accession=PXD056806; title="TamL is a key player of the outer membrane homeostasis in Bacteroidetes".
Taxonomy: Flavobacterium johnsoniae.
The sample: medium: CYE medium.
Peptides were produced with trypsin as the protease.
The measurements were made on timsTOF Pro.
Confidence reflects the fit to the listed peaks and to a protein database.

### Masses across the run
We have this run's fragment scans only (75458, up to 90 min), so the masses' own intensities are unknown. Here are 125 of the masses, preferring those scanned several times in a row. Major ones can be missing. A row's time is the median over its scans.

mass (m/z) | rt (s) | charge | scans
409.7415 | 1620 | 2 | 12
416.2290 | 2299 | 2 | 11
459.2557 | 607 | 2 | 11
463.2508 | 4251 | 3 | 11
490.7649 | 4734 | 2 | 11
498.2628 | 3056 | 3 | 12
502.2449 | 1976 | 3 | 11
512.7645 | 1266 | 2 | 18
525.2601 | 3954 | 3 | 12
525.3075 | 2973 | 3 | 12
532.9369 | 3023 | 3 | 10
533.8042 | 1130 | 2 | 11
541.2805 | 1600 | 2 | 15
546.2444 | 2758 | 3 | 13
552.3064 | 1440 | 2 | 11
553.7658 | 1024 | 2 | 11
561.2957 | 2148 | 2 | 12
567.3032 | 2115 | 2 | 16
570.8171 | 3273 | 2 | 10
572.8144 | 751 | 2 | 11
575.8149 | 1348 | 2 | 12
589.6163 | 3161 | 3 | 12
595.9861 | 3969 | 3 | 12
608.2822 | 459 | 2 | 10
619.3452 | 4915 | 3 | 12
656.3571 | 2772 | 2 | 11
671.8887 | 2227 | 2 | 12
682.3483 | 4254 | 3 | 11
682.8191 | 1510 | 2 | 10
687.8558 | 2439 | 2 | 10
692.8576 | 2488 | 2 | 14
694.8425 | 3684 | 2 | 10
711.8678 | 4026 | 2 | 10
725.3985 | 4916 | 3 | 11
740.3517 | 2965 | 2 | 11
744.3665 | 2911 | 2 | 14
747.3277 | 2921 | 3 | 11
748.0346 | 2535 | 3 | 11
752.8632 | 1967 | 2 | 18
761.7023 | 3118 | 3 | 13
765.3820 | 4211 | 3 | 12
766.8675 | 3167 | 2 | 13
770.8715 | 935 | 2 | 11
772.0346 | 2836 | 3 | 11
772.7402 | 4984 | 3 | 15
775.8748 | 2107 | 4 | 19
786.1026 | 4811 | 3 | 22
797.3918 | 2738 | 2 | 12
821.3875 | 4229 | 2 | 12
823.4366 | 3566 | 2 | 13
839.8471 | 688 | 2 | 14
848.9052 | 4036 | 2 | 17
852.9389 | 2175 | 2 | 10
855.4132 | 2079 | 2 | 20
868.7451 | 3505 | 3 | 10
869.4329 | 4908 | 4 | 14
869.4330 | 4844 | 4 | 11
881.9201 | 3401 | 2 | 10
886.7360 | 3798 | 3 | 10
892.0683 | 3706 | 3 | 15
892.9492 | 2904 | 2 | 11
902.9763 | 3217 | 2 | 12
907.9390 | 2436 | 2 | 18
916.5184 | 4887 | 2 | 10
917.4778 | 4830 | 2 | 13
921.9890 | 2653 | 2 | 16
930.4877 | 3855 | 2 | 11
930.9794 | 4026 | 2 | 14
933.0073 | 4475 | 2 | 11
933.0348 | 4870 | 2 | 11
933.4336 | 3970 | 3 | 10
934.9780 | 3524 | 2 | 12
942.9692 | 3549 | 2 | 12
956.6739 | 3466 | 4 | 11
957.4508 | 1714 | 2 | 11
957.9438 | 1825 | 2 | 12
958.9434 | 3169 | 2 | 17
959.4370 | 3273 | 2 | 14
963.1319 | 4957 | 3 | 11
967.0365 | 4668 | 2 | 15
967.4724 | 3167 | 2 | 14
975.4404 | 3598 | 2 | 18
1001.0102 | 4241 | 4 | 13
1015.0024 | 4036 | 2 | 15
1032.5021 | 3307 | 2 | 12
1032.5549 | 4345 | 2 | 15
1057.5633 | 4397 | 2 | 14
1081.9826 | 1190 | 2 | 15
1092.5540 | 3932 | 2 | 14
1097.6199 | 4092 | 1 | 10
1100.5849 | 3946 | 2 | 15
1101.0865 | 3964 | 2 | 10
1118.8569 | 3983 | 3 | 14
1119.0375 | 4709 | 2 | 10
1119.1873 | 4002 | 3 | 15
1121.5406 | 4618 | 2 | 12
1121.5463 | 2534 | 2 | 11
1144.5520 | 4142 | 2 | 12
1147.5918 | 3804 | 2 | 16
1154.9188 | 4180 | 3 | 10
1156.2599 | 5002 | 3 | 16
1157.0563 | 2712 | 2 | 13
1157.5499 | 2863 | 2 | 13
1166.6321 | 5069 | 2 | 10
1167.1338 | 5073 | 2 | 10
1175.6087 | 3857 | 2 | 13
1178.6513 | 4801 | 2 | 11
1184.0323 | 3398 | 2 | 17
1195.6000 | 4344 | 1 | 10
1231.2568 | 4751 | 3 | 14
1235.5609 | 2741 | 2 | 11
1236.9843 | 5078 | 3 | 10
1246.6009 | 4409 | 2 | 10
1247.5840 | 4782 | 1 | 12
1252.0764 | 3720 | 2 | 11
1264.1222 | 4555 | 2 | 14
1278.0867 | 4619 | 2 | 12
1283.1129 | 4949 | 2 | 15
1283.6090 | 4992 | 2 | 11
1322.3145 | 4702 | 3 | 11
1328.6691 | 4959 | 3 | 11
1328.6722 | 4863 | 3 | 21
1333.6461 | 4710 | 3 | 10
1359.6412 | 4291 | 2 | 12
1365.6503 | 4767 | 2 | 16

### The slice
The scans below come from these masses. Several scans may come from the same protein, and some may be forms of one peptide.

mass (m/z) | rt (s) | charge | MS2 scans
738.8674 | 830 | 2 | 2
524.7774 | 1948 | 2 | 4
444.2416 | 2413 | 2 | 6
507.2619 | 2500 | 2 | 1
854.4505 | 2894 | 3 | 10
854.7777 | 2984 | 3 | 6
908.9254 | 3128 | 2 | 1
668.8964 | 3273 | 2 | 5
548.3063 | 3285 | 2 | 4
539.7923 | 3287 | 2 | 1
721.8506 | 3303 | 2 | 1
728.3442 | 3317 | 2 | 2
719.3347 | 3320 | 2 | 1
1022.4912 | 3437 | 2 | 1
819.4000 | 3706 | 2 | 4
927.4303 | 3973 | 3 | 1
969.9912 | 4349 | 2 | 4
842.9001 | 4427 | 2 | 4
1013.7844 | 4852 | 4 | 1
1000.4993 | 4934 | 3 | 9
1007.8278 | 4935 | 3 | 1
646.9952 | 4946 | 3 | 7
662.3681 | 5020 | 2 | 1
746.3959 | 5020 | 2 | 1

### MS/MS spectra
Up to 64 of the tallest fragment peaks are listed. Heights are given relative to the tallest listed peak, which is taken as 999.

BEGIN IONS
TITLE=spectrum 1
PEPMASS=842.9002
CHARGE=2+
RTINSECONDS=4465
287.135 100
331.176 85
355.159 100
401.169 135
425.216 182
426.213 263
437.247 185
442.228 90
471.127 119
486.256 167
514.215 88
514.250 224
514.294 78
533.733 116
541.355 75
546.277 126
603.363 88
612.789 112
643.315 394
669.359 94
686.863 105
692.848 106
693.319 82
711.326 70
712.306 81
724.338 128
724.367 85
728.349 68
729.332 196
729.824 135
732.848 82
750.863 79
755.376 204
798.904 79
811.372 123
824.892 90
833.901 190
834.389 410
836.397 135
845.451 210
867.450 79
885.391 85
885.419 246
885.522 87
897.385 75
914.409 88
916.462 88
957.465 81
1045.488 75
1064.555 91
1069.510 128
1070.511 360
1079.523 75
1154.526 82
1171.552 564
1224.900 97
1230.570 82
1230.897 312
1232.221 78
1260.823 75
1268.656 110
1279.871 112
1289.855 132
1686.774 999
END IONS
Peptide call: PSTDLTNANQFAYSR - 0.99
Explained peaks: 287.135 int. TNA | 401.169 b(4) | 425.216 y(3) | 486.256 a(5) | 514.250 b(5) | 643.315 y(5) | 711.326 b(7)-18 | 712.306 b(7)-17 | 729.332 b(7) | 750.863 y(13)^2 | 833.901 p-18^2 | 834.389 p-17^2 | 885.419 y(7) | 897.385 b(9)-17 | 914.409 b(9) | 1070.511 y(9) | 1154.526 y(10)-17 | 1171.552 y(10)

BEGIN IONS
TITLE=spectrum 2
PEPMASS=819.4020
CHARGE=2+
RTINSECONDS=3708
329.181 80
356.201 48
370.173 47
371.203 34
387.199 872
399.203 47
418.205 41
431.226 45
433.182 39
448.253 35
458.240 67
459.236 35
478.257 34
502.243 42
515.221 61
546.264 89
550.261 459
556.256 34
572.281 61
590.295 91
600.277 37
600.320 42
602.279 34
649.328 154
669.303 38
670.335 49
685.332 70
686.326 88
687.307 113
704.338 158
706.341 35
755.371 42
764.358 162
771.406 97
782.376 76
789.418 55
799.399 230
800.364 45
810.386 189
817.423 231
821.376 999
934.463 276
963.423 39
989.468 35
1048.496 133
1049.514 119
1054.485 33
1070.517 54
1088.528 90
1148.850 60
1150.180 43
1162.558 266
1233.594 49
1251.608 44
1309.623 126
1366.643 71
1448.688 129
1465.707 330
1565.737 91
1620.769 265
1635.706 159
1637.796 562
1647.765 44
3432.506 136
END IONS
Peptide call: ATVGFNNIGDVYPDR - 0.99
Explained peaks: 329.181 b(4) | 370.173 y(3)-17 | 387.199 y(3) | 433.182 int. GFNN | 458.240 b(5)-18 | 550.261 y(4) | 572.281 b(6)-18 | 590.295 b(6) | 649.328 y(5) | 686.326 b(7)-18 | 687.307 b(7)-17 | 704.338 b(7) | 764.358 y(6) | 799.399 b(8)-18 | 810.386 p-18^2 | 817.423 b(8) | 821.376 y(7) | 934.463 y(8) | 989.468 b(10) | 1048.496 y(9) | 1070.517 b(11)-18 | 1088.528 b(11) | 1162.558 y(10) | 1233.594 b(12)-18 | 1251.608 b(12) | 1309.623 y(11) | 1366.643 y(12) | 1448.688 y(13)-17 | 1465.707 y(13) | 1637.796 p

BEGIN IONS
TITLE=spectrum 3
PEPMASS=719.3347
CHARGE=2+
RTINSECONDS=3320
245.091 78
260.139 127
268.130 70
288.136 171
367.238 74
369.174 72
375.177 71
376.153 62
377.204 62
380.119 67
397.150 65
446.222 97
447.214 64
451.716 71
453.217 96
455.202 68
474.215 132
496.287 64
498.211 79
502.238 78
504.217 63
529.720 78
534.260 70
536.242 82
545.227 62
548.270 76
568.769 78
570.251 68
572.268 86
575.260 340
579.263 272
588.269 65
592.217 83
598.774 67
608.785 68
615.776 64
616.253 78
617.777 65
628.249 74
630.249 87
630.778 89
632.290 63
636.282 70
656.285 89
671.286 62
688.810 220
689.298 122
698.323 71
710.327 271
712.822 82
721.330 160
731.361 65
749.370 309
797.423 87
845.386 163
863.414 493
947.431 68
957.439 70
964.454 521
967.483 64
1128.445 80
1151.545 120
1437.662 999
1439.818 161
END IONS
Peptide call: AS(-h2o)FWTNGIDSETK - 0.85
Explained peaks: 260.139 a(3) | 288.136 b(3) | 377.204 y(3) | 446.222 y(4)-18 | 447.214 y(4)-17 | 474.215 b(4) | 575.260 b(5) | 579.263 y(5) | 671.286 b(6)-18 | 689.298 b(6) | 710.327 p-18^2 | 731.361 y(7)-18 | 749.370 y(7) | 863.414 y(8) | 947.431 y(9)-17 | 964.454 y(9) | 1437.662 p

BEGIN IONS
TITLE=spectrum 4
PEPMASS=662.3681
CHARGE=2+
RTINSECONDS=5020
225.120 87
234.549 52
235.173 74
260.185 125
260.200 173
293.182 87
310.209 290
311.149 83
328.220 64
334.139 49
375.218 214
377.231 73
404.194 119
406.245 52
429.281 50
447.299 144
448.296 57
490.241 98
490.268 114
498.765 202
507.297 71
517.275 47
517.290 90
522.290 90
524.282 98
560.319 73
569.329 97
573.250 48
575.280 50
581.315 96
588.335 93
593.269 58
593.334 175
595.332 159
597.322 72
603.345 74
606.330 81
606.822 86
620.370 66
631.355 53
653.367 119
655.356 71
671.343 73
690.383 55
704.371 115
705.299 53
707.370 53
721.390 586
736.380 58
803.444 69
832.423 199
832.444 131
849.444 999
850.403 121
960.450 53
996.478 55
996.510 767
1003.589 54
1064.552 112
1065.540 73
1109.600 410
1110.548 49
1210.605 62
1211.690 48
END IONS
Peptide call: LTLFQQAFDLK - 0.99
Explained peaks: 260.200 y(2) | 310.209 b(3)-18 | 328.220 b(3) | 334.139 int. AFD | 375.218 y(3) | 404.194 int. FQQ | 490.241 y(8)-17^2 | 490.268 int. TLFQ | 498.765 y(8)^2 | 517.275 int. LFQQ | 522.290 y(4) | 593.334 y(5) | 597.322 y(10)-17^2 | 603.345 b(5) | 653.367 p-18^2 | 704.371 y(6)-17 | 721.390 y(6) | 832.423 y(7)-17 | 849.444 y(7) | 996.510 y(8) | 1064.552 b(9) | 1109.600 y(9)

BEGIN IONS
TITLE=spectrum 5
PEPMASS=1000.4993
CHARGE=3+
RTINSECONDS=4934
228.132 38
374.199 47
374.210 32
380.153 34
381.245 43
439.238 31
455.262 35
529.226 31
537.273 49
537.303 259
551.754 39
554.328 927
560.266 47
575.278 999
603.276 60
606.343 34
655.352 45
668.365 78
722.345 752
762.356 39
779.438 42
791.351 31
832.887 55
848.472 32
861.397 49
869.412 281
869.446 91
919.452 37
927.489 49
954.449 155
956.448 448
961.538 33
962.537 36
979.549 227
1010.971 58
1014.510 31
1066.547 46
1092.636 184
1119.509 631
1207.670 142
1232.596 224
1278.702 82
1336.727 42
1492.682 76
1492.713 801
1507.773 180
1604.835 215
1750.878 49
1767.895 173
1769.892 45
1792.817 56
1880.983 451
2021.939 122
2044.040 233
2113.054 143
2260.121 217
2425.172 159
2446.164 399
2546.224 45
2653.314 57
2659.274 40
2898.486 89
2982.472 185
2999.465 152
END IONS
Peptide call: VGALNVPQSIIDAGGDPYIYSFFPESSR - 0.99
Explained peaks: 228.132 b(3) | 374.210 int. PYI | 455.262 b(5) | 537.273 int. PYIY | 537.303 b(6)-17 | 551.754 y(9)-17^2 | 554.328 b(6) | 560.266 y(9)^2 | 575.278 y(5) | 722.345 y(6) | 779.438 b(8) | 832.887 y(14)^2 | 848.472 b(9)-18 | 861.397 y(15)^2 | 869.412 y(7) | 956.448 y(8) | 961.538 b(10)-18 | 962.537 b(10)-17 | 979.549 b(10) | 1010.971 y(18)^2 | 1092.636 b(11) | 1119.509 y(9) | 1207.670 b(12) | 1232.596 y(10) | 1278.702 b(13) | 1492.713 y(12) | 1507.773 b(16) | 1604.835 b(17) | 1750.878 b(18)-17 | 1767.895 b(18) | 1792.817 y(16) | 1880.983 b(19) | 2044.040 b(20) | 2113.054 b(21)-18 | 2260.121 b(22)-18 | 2425.172 b(23) | 2446.164 y(22) | 2659.274 y(24) | 2999.465 p

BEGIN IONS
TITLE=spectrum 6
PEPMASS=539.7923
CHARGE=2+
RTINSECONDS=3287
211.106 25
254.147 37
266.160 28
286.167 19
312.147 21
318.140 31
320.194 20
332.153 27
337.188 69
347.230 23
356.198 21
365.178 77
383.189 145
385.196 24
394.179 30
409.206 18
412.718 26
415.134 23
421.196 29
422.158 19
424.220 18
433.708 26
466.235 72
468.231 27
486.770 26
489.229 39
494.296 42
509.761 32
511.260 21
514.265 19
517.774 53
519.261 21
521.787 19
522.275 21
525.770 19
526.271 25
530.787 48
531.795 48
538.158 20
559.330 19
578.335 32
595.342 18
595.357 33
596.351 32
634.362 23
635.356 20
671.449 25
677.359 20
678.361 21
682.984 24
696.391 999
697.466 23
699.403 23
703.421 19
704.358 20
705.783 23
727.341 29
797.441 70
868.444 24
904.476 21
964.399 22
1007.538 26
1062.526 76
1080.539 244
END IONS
Peptide call: AN(-nh3)LTTTFSIK - 0.70
Explained peaks: 211.106 int. N(-nh3)L | 254.147 a(3) | 347.230 y(3) | 365.178 b(4)-18 | 383.189 b(4) | 466.235 b(5)-18 | 494.296 y(4) | 530.787 p-18^2 | 595.342 y(5) | 696.391 y(6) | 797.441 y(7) | 1007.538 y(9)

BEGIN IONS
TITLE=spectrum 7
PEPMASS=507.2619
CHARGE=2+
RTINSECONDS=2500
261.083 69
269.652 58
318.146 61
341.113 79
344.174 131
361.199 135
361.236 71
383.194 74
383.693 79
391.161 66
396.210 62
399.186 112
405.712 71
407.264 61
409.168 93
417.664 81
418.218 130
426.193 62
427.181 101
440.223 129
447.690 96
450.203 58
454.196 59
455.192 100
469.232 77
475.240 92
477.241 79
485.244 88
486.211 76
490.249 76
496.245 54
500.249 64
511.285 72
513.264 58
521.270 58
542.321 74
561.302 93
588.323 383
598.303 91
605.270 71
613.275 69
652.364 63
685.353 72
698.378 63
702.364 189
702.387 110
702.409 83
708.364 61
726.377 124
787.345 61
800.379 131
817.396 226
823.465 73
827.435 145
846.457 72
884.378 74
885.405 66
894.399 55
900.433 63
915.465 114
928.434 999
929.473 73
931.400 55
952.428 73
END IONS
Peptide call: LT(-h2o)DNINWR - 0.90
Explained peaks: 344.174 y(2)-17 | 361.199 y(2) | 409.168 b(4)-17 | 426.193 b(4) | 475.240 y(3) | 521.270 b(5)-18 | 588.323 y(4) | 685.353 y(5)-17 | 702.364 y(5) | 800.379 y(6)-17 | 817.396 y(6) | 900.433 y(7)

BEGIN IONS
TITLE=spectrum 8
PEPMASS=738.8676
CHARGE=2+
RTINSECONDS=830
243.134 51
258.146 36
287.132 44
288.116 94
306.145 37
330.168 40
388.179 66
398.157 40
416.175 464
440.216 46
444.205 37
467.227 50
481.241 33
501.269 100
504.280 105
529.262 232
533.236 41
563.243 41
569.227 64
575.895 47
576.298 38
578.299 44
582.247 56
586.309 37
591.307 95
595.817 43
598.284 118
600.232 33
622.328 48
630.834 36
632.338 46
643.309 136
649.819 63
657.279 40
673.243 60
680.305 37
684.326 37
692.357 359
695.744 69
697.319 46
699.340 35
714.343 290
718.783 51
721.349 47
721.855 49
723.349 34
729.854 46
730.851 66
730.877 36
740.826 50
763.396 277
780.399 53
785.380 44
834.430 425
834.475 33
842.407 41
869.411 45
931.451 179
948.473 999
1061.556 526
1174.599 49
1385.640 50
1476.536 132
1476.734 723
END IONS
Peptide call: TDAQINAATSQTQK - 0.99
Explained peaks: 258.146 y(2)-17 | 288.116 b(3) | 416.175 b(4) | 501.269 a(5) | 504.280 y(4) | 529.262 b(5) | 586.309 y(11)-18^2 | 591.307 y(5) | 622.328 y(12)-17^2 | 630.834 y(12)^2 | 643.309 b(6) | 692.357 y(6) | 697.319 b(7)-17 | 714.343 b(7) | 729.854 p-18^2 | 763.396 y(7) | 785.380 b(8) | 834.430 y(8) | 869.411 b(9)-17 | 931.451 y(9)-17 | 948.473 y(9) | 1061.556 y(10) | 1476.734 p

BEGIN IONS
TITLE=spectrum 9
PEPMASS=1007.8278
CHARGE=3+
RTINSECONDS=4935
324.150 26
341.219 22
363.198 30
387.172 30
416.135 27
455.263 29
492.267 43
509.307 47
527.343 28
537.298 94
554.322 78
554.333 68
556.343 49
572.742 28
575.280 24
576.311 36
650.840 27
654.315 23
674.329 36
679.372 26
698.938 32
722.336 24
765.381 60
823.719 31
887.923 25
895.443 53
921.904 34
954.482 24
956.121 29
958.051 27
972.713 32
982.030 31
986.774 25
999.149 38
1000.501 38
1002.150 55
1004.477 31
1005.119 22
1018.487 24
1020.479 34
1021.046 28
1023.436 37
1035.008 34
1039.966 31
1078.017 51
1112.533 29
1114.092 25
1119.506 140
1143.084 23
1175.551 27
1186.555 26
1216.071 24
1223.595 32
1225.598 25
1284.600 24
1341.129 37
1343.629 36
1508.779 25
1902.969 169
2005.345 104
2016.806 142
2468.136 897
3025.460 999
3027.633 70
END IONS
Peptide call: VGALNVPQSIIDAGGDPYIYSFFPESSR plus a sodium ion in place of a proton (+21.982 Da), site not determined - 0.40
Explained peaks: 341.219 b(4) | 455.263 b(5) | 537.298 b(6)-17 | 554.333 b(6) | 575.280 y(5) | 722.336 y(6) | 887.923 y(16)-18^2 | 1002.150 p-17^3 | 1119.506 y(9) | 1341.129 y(24)^2 | 1902.969 b(19) | 2468.136 y(22)

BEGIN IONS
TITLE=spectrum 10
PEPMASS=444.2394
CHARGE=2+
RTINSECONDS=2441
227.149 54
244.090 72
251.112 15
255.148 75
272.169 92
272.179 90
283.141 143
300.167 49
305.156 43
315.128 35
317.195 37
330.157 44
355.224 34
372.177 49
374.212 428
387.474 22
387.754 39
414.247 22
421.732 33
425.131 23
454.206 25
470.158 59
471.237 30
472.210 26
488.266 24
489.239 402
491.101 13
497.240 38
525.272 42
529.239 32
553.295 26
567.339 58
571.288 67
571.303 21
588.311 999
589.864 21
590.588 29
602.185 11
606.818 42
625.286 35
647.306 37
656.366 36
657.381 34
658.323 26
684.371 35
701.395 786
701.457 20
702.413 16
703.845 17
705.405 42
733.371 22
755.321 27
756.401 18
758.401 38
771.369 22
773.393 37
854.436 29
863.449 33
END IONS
Peptide call: WLVN(deam)GAAR - 0.99
Explained peaks: 272.179 a(2) | 300.167 b(2) | 315.128 int. N(deam)GAA | 317.195 y(3) | 374.212 y(4) | 472.210 y(5)-17 | 489.239 y(5) | 497.240 b(4)-17 | 571.288 b(5) | 588.311 y(6) | 625.286 b(6)-17 | 684.371 y(7)-17 | 701.395 y(7)

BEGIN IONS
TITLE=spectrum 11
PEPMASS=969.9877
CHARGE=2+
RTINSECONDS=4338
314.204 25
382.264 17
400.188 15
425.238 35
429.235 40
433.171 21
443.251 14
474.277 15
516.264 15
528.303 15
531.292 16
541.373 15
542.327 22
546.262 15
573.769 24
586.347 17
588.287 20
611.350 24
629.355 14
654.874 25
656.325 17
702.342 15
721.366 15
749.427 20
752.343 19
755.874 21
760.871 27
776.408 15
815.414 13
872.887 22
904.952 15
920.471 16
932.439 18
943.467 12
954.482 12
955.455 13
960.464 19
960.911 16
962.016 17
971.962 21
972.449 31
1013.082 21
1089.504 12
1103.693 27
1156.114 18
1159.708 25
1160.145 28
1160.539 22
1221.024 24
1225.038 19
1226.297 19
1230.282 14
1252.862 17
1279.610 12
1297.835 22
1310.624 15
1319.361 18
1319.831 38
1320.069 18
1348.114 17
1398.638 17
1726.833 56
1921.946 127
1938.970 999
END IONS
Peptide call: LVTDLSFGYQINEHFR - 0.90
Explained peaks: 314.204 b(3) | 429.235 b(4) | 542.327 b(5) | 573.769 y(9)-17^2 | 588.287 y(4) | 611.350 b(6)-18 | 629.355 b(6) | 702.342 y(5) | 755.874 y(12)^2 | 776.408 b(7) | 815.414 y(6) | 943.467 y(7) | 1089.504 y(8)-17 | 1310.624 y(10) | 1726.833 y(14) | 1938.970 p

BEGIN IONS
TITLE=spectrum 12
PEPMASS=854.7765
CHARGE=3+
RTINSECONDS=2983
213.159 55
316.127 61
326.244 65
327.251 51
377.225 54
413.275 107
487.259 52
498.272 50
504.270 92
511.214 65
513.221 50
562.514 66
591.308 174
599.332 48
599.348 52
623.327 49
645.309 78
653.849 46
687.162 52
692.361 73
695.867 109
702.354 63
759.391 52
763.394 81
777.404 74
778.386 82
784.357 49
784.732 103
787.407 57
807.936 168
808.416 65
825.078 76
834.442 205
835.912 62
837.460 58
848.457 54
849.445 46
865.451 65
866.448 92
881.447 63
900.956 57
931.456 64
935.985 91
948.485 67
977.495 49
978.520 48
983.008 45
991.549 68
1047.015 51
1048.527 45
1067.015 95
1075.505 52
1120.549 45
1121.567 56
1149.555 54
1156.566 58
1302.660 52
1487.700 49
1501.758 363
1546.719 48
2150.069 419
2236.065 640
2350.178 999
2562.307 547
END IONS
Compared with scan 8, the neutral mass is about 1085.59 Da heavier. Recurring here: that scan's y(4), y(5), y(6), y(7), y(8) and y(9). Moved by the same mass: scan 8's b(4) to 1501.758 (b(14) here).
Peptide call: IVLSGQ(deam)YARPTDAQINAATSQTQK - 0.98
Explained peaks: 213.159 b(2) | 326.244 b(3) | 413.275 b(4) | 487.259 y(4)-17 | 504.270 y(4) | 591.308 y(5) | 599.332 b(6) | 692.361 y(6) | 763.394 y(7) | 778.386 y(15)-18^2 | 787.407 y(15)^2 | 807.936 b(15)^2 | 834.442 y(8) | 865.451 y(16)^2 | 900.956 y(17)^2 | 931.456 y(9)-17 | 935.985 b(18)^2 | 948.485 y(9) | 977.495 b(19)-18^2 | 1047.015 y(19)^2 | 1067.015 y(20)-17^2 | 1302.660 b(12) | 1501.758 b(14) | 2150.069 y(20) | 2350.178 y(22) | 2562.307 p

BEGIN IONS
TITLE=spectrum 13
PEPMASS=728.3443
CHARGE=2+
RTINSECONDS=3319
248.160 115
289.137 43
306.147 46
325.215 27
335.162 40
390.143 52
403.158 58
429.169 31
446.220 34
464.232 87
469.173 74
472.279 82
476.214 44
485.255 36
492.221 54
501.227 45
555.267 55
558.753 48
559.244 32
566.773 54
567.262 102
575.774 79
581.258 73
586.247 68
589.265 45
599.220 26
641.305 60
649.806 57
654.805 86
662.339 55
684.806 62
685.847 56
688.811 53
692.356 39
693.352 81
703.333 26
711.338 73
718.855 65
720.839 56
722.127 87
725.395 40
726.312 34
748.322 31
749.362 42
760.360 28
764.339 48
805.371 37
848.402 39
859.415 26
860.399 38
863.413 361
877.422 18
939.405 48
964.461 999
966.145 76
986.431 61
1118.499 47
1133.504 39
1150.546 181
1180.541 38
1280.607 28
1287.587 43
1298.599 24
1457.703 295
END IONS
Relative to scan 3, this peptide measures about 18.02 Da heavier. The peaks in common include scan 3's y(7), y(8) and y(9). Shifted by that mass: that scan's b(3) to 306.147.
Peptide call: ASFWTNGIDSETK - 0.99
Explained peaks: 248.160 y(2) | 306.147 b(3) | 446.220 y(4)-18 | 464.232 y(4) | 492.221 b(4) | 566.773 y(10)-18^2 | 567.262 y(10)-17^2 | 575.774 y(10)^2 | 692.356 y(6) | 749.362 y(7) | 764.339 b(7) | 859.415 b(8)-18 | 860.399 b(8)-17 | 863.413 y(8) | 877.422 b(8) | 964.461 y(9) | 1133.504 y(10)-17 | 1150.546 y(10)

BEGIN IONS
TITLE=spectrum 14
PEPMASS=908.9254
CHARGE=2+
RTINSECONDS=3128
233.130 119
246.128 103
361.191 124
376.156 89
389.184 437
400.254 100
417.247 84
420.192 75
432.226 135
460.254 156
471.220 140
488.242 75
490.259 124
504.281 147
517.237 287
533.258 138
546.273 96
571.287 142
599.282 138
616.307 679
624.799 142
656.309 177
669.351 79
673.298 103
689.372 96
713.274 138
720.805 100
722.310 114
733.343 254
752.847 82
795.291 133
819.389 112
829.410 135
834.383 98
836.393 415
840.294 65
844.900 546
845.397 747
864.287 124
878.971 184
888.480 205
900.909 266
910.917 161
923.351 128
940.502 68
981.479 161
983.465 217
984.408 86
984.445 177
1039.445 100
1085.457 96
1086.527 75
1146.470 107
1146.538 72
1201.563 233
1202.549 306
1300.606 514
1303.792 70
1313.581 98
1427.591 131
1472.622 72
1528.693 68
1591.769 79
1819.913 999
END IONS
Peptide call: GAPYQVGYFTNDSQAAK - 0.99
Explained peaks: 389.184 b(4) | 417.247 y(4) | 504.281 y(5) | 517.237 b(5) | 599.282 b(6)-17 | 616.307 b(6) | 656.309 b(7)-17 | 733.343 y(7) | 834.383 y(8) | 836.393 b(8) | 844.900 y(15)^2 | 845.397 y(15)^2 M+1 | 981.479 y(9) | 983.465 b(9) | 1201.563 y(11) | 1300.606 y(12) | 1313.581 b(12) | 1528.693 b(14) | 1591.769 y(14)

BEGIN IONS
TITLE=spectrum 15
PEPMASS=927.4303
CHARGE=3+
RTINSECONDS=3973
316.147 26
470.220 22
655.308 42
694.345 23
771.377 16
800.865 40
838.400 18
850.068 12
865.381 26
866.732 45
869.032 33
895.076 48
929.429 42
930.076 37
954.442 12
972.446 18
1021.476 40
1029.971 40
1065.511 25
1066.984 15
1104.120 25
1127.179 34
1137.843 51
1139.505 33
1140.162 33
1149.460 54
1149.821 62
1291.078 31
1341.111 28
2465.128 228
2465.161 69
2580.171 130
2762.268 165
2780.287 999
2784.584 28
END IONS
Peptide call: VTDPGAT(-h2o)DVNLDGFSSVYEHPEYSAK - 0.25; alternatively VTDPGATD(-h2o)VNLDGFSSVYEHPEYSAK - 0.10
Explained peaks under the best match: 316.147 b(3) | 470.220 b(5) | 655.308 y(11)^2 | 694.345 y(6) | 800.865 y(14)^2 | 838.400 b(9) | 1021.476 y(18)^2 | 1065.511 b(11) | 1341.111 y(25)^2 | 2465.128 y(23) | 2580.171 y(24) | 2780.287 p

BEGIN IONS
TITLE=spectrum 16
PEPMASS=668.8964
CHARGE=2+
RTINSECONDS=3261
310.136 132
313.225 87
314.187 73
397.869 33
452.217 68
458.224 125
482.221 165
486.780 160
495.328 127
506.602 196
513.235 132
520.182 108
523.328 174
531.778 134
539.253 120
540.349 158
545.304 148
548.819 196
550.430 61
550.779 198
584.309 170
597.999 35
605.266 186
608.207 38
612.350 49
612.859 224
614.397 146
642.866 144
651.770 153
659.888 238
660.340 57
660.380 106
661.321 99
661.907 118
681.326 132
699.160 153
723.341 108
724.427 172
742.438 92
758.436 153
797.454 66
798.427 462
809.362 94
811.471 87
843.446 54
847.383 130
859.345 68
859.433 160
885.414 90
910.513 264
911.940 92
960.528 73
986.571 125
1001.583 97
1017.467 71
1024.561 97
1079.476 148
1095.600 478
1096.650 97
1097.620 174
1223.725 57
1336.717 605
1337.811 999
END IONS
Peptide call: LKANLTTTFSIK - 0.99
Explained peaks: 313.225 b(3) | 486.780 b(9)-18^2 | 523.328 b(5)-17 | 540.349 b(5) | 612.350 y(11)^2 | 659.888 p-18^2 | 660.380 p-17^2 | 724.427 b(7)-18 | 742.438 b(7) | 797.454 y(7) | 910.513 y(8) | 1024.561 y(9) | 1095.600 y(10)

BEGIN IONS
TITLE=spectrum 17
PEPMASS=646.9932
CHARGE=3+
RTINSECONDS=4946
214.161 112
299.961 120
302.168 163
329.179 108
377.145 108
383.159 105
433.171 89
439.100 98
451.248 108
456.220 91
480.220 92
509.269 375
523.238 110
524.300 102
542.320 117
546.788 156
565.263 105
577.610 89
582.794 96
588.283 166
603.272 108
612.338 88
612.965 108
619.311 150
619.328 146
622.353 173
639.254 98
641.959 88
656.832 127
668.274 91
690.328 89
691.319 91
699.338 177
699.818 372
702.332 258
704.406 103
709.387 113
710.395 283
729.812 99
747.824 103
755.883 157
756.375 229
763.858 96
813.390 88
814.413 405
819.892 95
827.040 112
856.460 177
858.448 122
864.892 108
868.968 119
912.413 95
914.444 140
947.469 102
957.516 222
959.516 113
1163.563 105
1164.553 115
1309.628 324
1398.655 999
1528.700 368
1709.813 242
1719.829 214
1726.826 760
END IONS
Same neutral mass as scan 11, at another charge, but 10 min later. Recurring here: that scan's b(5), y(4), y(5), y(12)^2 and y(14).
Peptide call: LVTDLSFGYQINEHFR - 0.90
Explained peaks: 524.300 b(5)-18 | 542.320 b(5) | 588.283 y(4) | 690.328 y(11)-18^2 | 699.338 y(11)^2 | 702.332 y(5) | 755.883 y(12)^2 | 813.390 y(13)^2 | 1163.563 y(9) | 1709.813 y(14)-17 | 1726.826 y(14)

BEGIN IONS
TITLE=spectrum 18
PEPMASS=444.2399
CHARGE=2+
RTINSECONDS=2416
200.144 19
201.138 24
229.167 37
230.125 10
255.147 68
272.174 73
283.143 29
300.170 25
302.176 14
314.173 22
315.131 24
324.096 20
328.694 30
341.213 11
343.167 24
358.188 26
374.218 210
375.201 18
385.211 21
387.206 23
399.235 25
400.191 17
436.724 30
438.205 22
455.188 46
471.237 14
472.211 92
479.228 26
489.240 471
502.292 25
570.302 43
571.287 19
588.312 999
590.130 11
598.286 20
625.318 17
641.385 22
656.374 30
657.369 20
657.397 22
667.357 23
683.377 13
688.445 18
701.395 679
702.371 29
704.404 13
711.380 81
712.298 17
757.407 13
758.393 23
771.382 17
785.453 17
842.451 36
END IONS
Same precursor as scan 10 and at about the same time. Recurring here: scan 10's b(2), b(5), y(4), y(5), y(6) and y(7).
Peptide call: WLVN(deam)GAAR - 0.90
Explained peaks: 272.174 a(2) | 300.170 b(2) | 315.131 int. N(deam)GAA | 374.218 y(4) | 399.235 b(3) | 472.211 y(5)-17 | 489.240 y(5) | 571.287 b(5) | 588.312 y(6) | 701.395 y(7)

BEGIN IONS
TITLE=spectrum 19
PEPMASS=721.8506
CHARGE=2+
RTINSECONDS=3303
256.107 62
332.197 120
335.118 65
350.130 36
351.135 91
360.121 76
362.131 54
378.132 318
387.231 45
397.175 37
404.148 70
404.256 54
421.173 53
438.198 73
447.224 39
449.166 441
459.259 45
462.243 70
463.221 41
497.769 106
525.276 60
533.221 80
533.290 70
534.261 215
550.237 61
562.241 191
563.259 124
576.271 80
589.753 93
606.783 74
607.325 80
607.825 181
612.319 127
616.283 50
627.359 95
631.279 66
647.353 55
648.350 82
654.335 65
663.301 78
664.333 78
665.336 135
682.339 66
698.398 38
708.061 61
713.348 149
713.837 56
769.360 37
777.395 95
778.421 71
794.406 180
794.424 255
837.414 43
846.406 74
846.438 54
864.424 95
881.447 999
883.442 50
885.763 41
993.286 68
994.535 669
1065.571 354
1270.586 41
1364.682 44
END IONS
Peptide call: N(deam)DFALSFNETKR - 0.98
Explained peaks: 332.197 int. FAL | 350.130 a(3) | 360.121 b(3)-18 | 378.132 b(3) | 387.231 y(3)-17 | 404.256 y(3) | 421.173 a(4) | 447.224 int. DFAL | 449.166 b(4) | 497.769 y(8)^2 | 533.290 y(9)^2 | 562.241 b(5) | 631.279 b(6)-18 | 647.353 y(5) | 664.333 y(11)^2 | 713.348 p-17^2 | 777.395 y(6)-17 | 794.424 y(6) | 864.424 y(7)-17 | 881.447 y(7) | 994.535 y(8) | 1065.571 y(9)

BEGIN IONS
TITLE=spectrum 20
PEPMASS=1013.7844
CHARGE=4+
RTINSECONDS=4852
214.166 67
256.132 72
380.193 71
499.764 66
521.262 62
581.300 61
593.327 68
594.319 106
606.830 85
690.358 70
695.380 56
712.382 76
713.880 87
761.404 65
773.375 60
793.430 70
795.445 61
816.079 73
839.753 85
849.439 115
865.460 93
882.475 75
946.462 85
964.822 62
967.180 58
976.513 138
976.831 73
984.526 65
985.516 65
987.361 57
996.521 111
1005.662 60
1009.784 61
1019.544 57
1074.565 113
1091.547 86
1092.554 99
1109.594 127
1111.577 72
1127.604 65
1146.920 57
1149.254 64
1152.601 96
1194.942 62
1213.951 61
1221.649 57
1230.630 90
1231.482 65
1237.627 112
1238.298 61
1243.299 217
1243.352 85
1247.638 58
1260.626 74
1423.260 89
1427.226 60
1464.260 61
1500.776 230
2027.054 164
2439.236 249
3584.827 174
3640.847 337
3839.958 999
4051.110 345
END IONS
Relative to scan 4, this peptide measures about 2728.39 Da heavier. The peaks in common include scan 4's y(5), y(7), y(8) and y(9).
Peptide call: IVLSGQYARPTDAQINAATSQTQKDALTLFQQAFDLK - 0.90
Explained peaks: 593.327 y(5) | 761.404 b(7) | 849.439 y(7) | 996.521 y(8) | 1019.544 b(29)^3 | 1092.554 y(9)-17 | 1109.594 y(9) | 1127.604 y(20)^2 | 1194.942 y(32)^3 | 1213.951 y(33)^3 | 1500.776 b(14) | 2439.236 y(22) | 3839.958 y(35)

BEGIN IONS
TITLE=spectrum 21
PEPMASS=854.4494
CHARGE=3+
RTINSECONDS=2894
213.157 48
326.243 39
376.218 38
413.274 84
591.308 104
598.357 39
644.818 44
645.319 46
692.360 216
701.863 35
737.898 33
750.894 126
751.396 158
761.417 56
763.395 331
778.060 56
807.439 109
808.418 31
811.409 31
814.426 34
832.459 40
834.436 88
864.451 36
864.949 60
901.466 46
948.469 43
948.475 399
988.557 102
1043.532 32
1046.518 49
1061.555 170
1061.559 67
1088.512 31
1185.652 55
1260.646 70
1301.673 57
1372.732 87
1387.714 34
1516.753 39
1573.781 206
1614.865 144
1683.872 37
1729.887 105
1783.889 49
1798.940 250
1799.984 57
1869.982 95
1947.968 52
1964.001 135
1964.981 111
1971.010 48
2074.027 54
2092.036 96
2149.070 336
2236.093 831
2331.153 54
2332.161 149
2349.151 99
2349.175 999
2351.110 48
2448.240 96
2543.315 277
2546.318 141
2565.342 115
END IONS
Relative to scan 12, the neutral mass is about 0.98 Da lighter. Shared peaks include that scan's b(2), b(3), b(4), y(5), y(6), y(7), y(8) and y(9). Shifted by that mass, divided by the ion's charge: that scan's b(6) to 598.357, b(12) to 1301.673, b(15)^2 to 807.439, y(19)^2 to 1046.518, y(20) to 2149.070.
Peptide call: IVLSGQYARPTDAQINAATSQTQK - 0.99
Explained peaks: 213.157 b(2) | 326.243 b(3) | 376.218 y(3) | 413.274 b(4) | 591.308 y(5) | 598.357 b(6) | 692.360 y(6) | 750.894 b(14)^2 | 751.396 b(14)^2 M+1 | 761.417 b(7) | 763.395 y(7) | 807.439 b(15)^2 | 832.459 b(8) | 834.436 y(8) | 864.451 b(16)^2 | 864.949 b(16)^2 M+1 | 948.475 y(9) | 988.557 b(9) | 1043.532 y(10)-18 | 1046.518 y(19)^2 | 1061.559 y(10) | 1260.646 y(12) | 1301.673 b(12) | 1372.732 b(13) | 1573.781 y(15) | 1729.887 y(16) | 1783.889 y(17)-17 | 1798.940 b(17) | 1869.982 b(18) | 1964.001 y(18) | 1971.010 b(19) | 2074.027 y(19)-18 | 2092.036 y(19) | 2149.070 y(20) | 2236.093 y(21) | 2331.153 y(22)-18 | 2332.161 y(22)-17 | 2349.175 y(22) | 2448.240 y(23)

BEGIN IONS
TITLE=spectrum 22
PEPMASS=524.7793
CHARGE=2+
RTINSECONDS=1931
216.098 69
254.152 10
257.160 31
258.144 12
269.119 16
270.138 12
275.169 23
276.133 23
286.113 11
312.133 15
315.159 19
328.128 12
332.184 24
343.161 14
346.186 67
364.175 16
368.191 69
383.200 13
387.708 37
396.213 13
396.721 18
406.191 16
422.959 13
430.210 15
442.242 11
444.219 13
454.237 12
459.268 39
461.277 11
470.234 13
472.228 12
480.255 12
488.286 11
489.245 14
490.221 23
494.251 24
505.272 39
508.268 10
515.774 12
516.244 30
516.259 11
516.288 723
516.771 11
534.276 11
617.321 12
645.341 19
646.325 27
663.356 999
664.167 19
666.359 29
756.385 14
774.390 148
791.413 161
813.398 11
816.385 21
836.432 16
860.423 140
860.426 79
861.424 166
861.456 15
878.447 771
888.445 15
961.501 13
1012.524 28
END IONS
Peptide call: AVSQFGLNGR - 0.99
Explained peaks: 216.098 int. SQ | 258.144 b(3) | 276.133 int. QF | 332.184 y(6)^2 | 346.186 y(3) | 368.191 b(4)-18 | 396.213 y(7)^2 | 442.242 y(4)-17 | 459.268 y(4) | 480.255 y(9)-18^2 | 515.774 p-18^2 | 516.244 b(5)-17 | 516.259 p-17^2 | 516.288 y(5) | 646.325 y(6)-17 | 663.356 y(6) | 774.390 y(7)-17 | 791.413 y(7) | 860.426 y(8)-18 | 861.424 y(8)-17 | 878.447 y(8)

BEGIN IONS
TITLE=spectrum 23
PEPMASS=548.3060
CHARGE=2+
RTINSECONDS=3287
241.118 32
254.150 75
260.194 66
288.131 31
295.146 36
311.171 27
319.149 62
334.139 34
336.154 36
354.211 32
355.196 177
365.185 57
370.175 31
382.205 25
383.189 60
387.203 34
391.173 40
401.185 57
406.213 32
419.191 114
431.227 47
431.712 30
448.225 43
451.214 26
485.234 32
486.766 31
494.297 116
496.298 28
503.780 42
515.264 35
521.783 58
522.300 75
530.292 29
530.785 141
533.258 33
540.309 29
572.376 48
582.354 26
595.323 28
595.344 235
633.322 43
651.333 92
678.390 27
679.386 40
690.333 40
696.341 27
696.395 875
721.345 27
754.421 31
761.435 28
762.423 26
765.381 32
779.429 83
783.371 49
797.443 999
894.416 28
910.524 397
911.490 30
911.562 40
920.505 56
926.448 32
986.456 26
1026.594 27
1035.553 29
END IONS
Peptide call: ANLTTTFSIK - 0.99
Explained peaks: 260.194 y(2) | 336.154 int. TFS | 382.205 b(4)-18 | 383.189 b(4)-17 | 494.297 y(4) | 503.780 y(9)-18^2 | 595.344 y(5) | 678.390 y(6)-18 | 696.395 y(6) | 779.429 y(7)-18 | 797.443 y(7) | 910.524 y(8)

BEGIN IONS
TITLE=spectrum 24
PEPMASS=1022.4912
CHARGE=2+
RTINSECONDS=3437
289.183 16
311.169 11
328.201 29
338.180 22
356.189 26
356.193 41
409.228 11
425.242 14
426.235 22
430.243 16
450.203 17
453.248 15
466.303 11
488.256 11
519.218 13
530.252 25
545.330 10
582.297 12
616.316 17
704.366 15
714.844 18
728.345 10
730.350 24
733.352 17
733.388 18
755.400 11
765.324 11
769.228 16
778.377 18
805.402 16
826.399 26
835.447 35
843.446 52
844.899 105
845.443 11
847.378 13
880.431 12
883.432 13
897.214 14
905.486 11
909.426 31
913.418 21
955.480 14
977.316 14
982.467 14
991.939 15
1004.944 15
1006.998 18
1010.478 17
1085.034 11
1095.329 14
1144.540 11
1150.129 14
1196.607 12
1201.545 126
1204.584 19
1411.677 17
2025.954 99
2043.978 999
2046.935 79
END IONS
Relative to scan 14, this peptide measures about 227.13 Da heavier. Shared peaks include scan 14's y(7), y(11) and y(15)^2. Moved by the same mass: that scan's b(4) to 616.316 (b(6) here), b(6) to 843.446 (b(8) here).
Peptide call: INGAPYQVGYFTNDSQAAK - 0.90
Explained peaks: 289.183 y(3) | 328.201 a(4) | 338.180 b(4)-18 | 356.193 b(4) | 453.248 b(5) | 488.256 int. PYQV | 616.316 b(6) | 714.844 y(13)^2 | 733.352 y(7) | 826.399 b(8)-17 | 843.446 b(8) | 844.899 y(15)^2 | 880.431 y(16)^2 | 883.432 b(9)-17 | 1144.540 y(10) | 1201.545 y(11) | 1411.677 y(13)-17 | 2043.978 p

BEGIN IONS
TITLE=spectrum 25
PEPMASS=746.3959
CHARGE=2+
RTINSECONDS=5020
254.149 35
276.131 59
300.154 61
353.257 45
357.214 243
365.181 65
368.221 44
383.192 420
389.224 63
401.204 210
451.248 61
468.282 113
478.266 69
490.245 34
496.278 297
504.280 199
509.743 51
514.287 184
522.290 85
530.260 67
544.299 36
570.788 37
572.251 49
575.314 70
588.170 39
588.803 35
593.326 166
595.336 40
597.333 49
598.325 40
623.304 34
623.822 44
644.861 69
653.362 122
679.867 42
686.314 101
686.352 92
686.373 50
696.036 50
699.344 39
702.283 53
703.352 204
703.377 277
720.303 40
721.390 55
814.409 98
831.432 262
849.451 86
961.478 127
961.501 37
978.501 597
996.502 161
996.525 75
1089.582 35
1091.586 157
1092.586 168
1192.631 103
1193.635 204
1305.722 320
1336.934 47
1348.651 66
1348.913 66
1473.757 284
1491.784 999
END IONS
Peptide call: no peptide assigned

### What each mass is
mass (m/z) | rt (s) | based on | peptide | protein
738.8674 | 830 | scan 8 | TDAQINAATSQTQK | TonB-dependent receptor, plug (A5FJU2)
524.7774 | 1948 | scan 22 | AVSQFGLNGR | TonB-dependent receptor, plug (A5FJU2)
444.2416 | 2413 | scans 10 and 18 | WLVN(deam)GAAR | TonB-dependent receptor, plug (A5FJU2)
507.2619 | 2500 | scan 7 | LT(-h2o)DNINWR | TonB-dependent receptor, plug (A5FJU2)
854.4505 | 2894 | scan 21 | IVLSGQYARPTDAQINAATSQTQK | TonB-dependent receptor, plug (A5FJU2)
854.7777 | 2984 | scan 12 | IVLSGQ(deam)YARPTDAQINAATSQTQK | TonB-dependent receptor, plug (A5FJU2)
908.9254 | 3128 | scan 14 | GAPYQVGYFTNDSQAAK | TonB-dependent receptor, plug (A5FJU2)
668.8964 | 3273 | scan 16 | LKANLTTTFSIK | TonB-dependent receptor, plug (A5FJU2)
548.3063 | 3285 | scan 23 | ANLTTTFSIK | TonB-dependent receptor, plug (A5FJU2)
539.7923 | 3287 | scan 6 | AN(-nh3)LTTTFSIK (uncertain) | TonB-dependent receptor, plug (A5FJU2), if the peptide is right
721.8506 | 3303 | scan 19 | N(deam)DFALSFNETKR | TonB-dependent receptor, plug (A5FJU2)
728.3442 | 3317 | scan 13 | ASFWTNGIDSETK | TonB-dependent receptor, plug (A5FJU2)
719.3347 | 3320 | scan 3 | AS(-h2o)FWTNGIDSETK | TonB-dependent receptor, plug (A5FJU2)
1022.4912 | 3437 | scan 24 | INGAPYQVGYFTNDSQAAK | TonB-dependent receptor, plug (A5FJU2)
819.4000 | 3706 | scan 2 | ATVGFNNIGDVYPDR | TonB-dependent receptor, plug (A5FJU2)
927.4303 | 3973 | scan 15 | VTDPGAT(-h2o)DVNLDGFSSVYEHPEYSAK (only a guess) | TonB-dependent receptor, plug (A5FJU2), if the peptide is right
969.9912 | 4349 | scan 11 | LVTDLSFGYQINEHFR | TonB-dependent receptor, plug (A5FJU2)
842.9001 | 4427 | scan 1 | PSTDLTNANQFAYSR | TonB-dependent receptor, plug (A5FJU2)
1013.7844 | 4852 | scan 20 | IVLSGQYARPTDAQINAATSQTQKDALTLFQQAFDLK | TonB-dependent receptor, plug (A5FJU2)
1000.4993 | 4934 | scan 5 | VGALNVPQSIIDAGGDPYIYSFFPESSR | TonB-dependent receptor, plug (A5FJU2)
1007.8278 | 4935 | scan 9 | VGALNVPQSIIDAGGDPYIYSFFPESSR with a sodium ion in place of a proton (+21.982 Da); the site is not settled (only a guess) | TonB-dependent receptor, plug (A5FJU2), if the peptide is right
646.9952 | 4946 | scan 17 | LVTDLSFGYQINEHFR | TonB-dependent receptor, plug (A5FJU2)
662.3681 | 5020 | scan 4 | LTLFQQAFDLK | TonB-dependent receptor, plug (A5FJU2)
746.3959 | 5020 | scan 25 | unknown | -

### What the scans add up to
- Scans 1, 2, 3, 4, 5, 7, 8, 10, 11, 12, 13, 14, 16, 17, 18, 19, 20, 21, 22, 23 and 24: 17 peptides of TonB-dependent receptor, plug (Fjoh_1490, A5FJU2). These scans cover residues 571-578, 599-606, 631-649, 692-728, 733-745, 765-804, 814-825, 865-895 and 914-938 of its 948 residues. Scans 6, 9 and 15 may belong here too.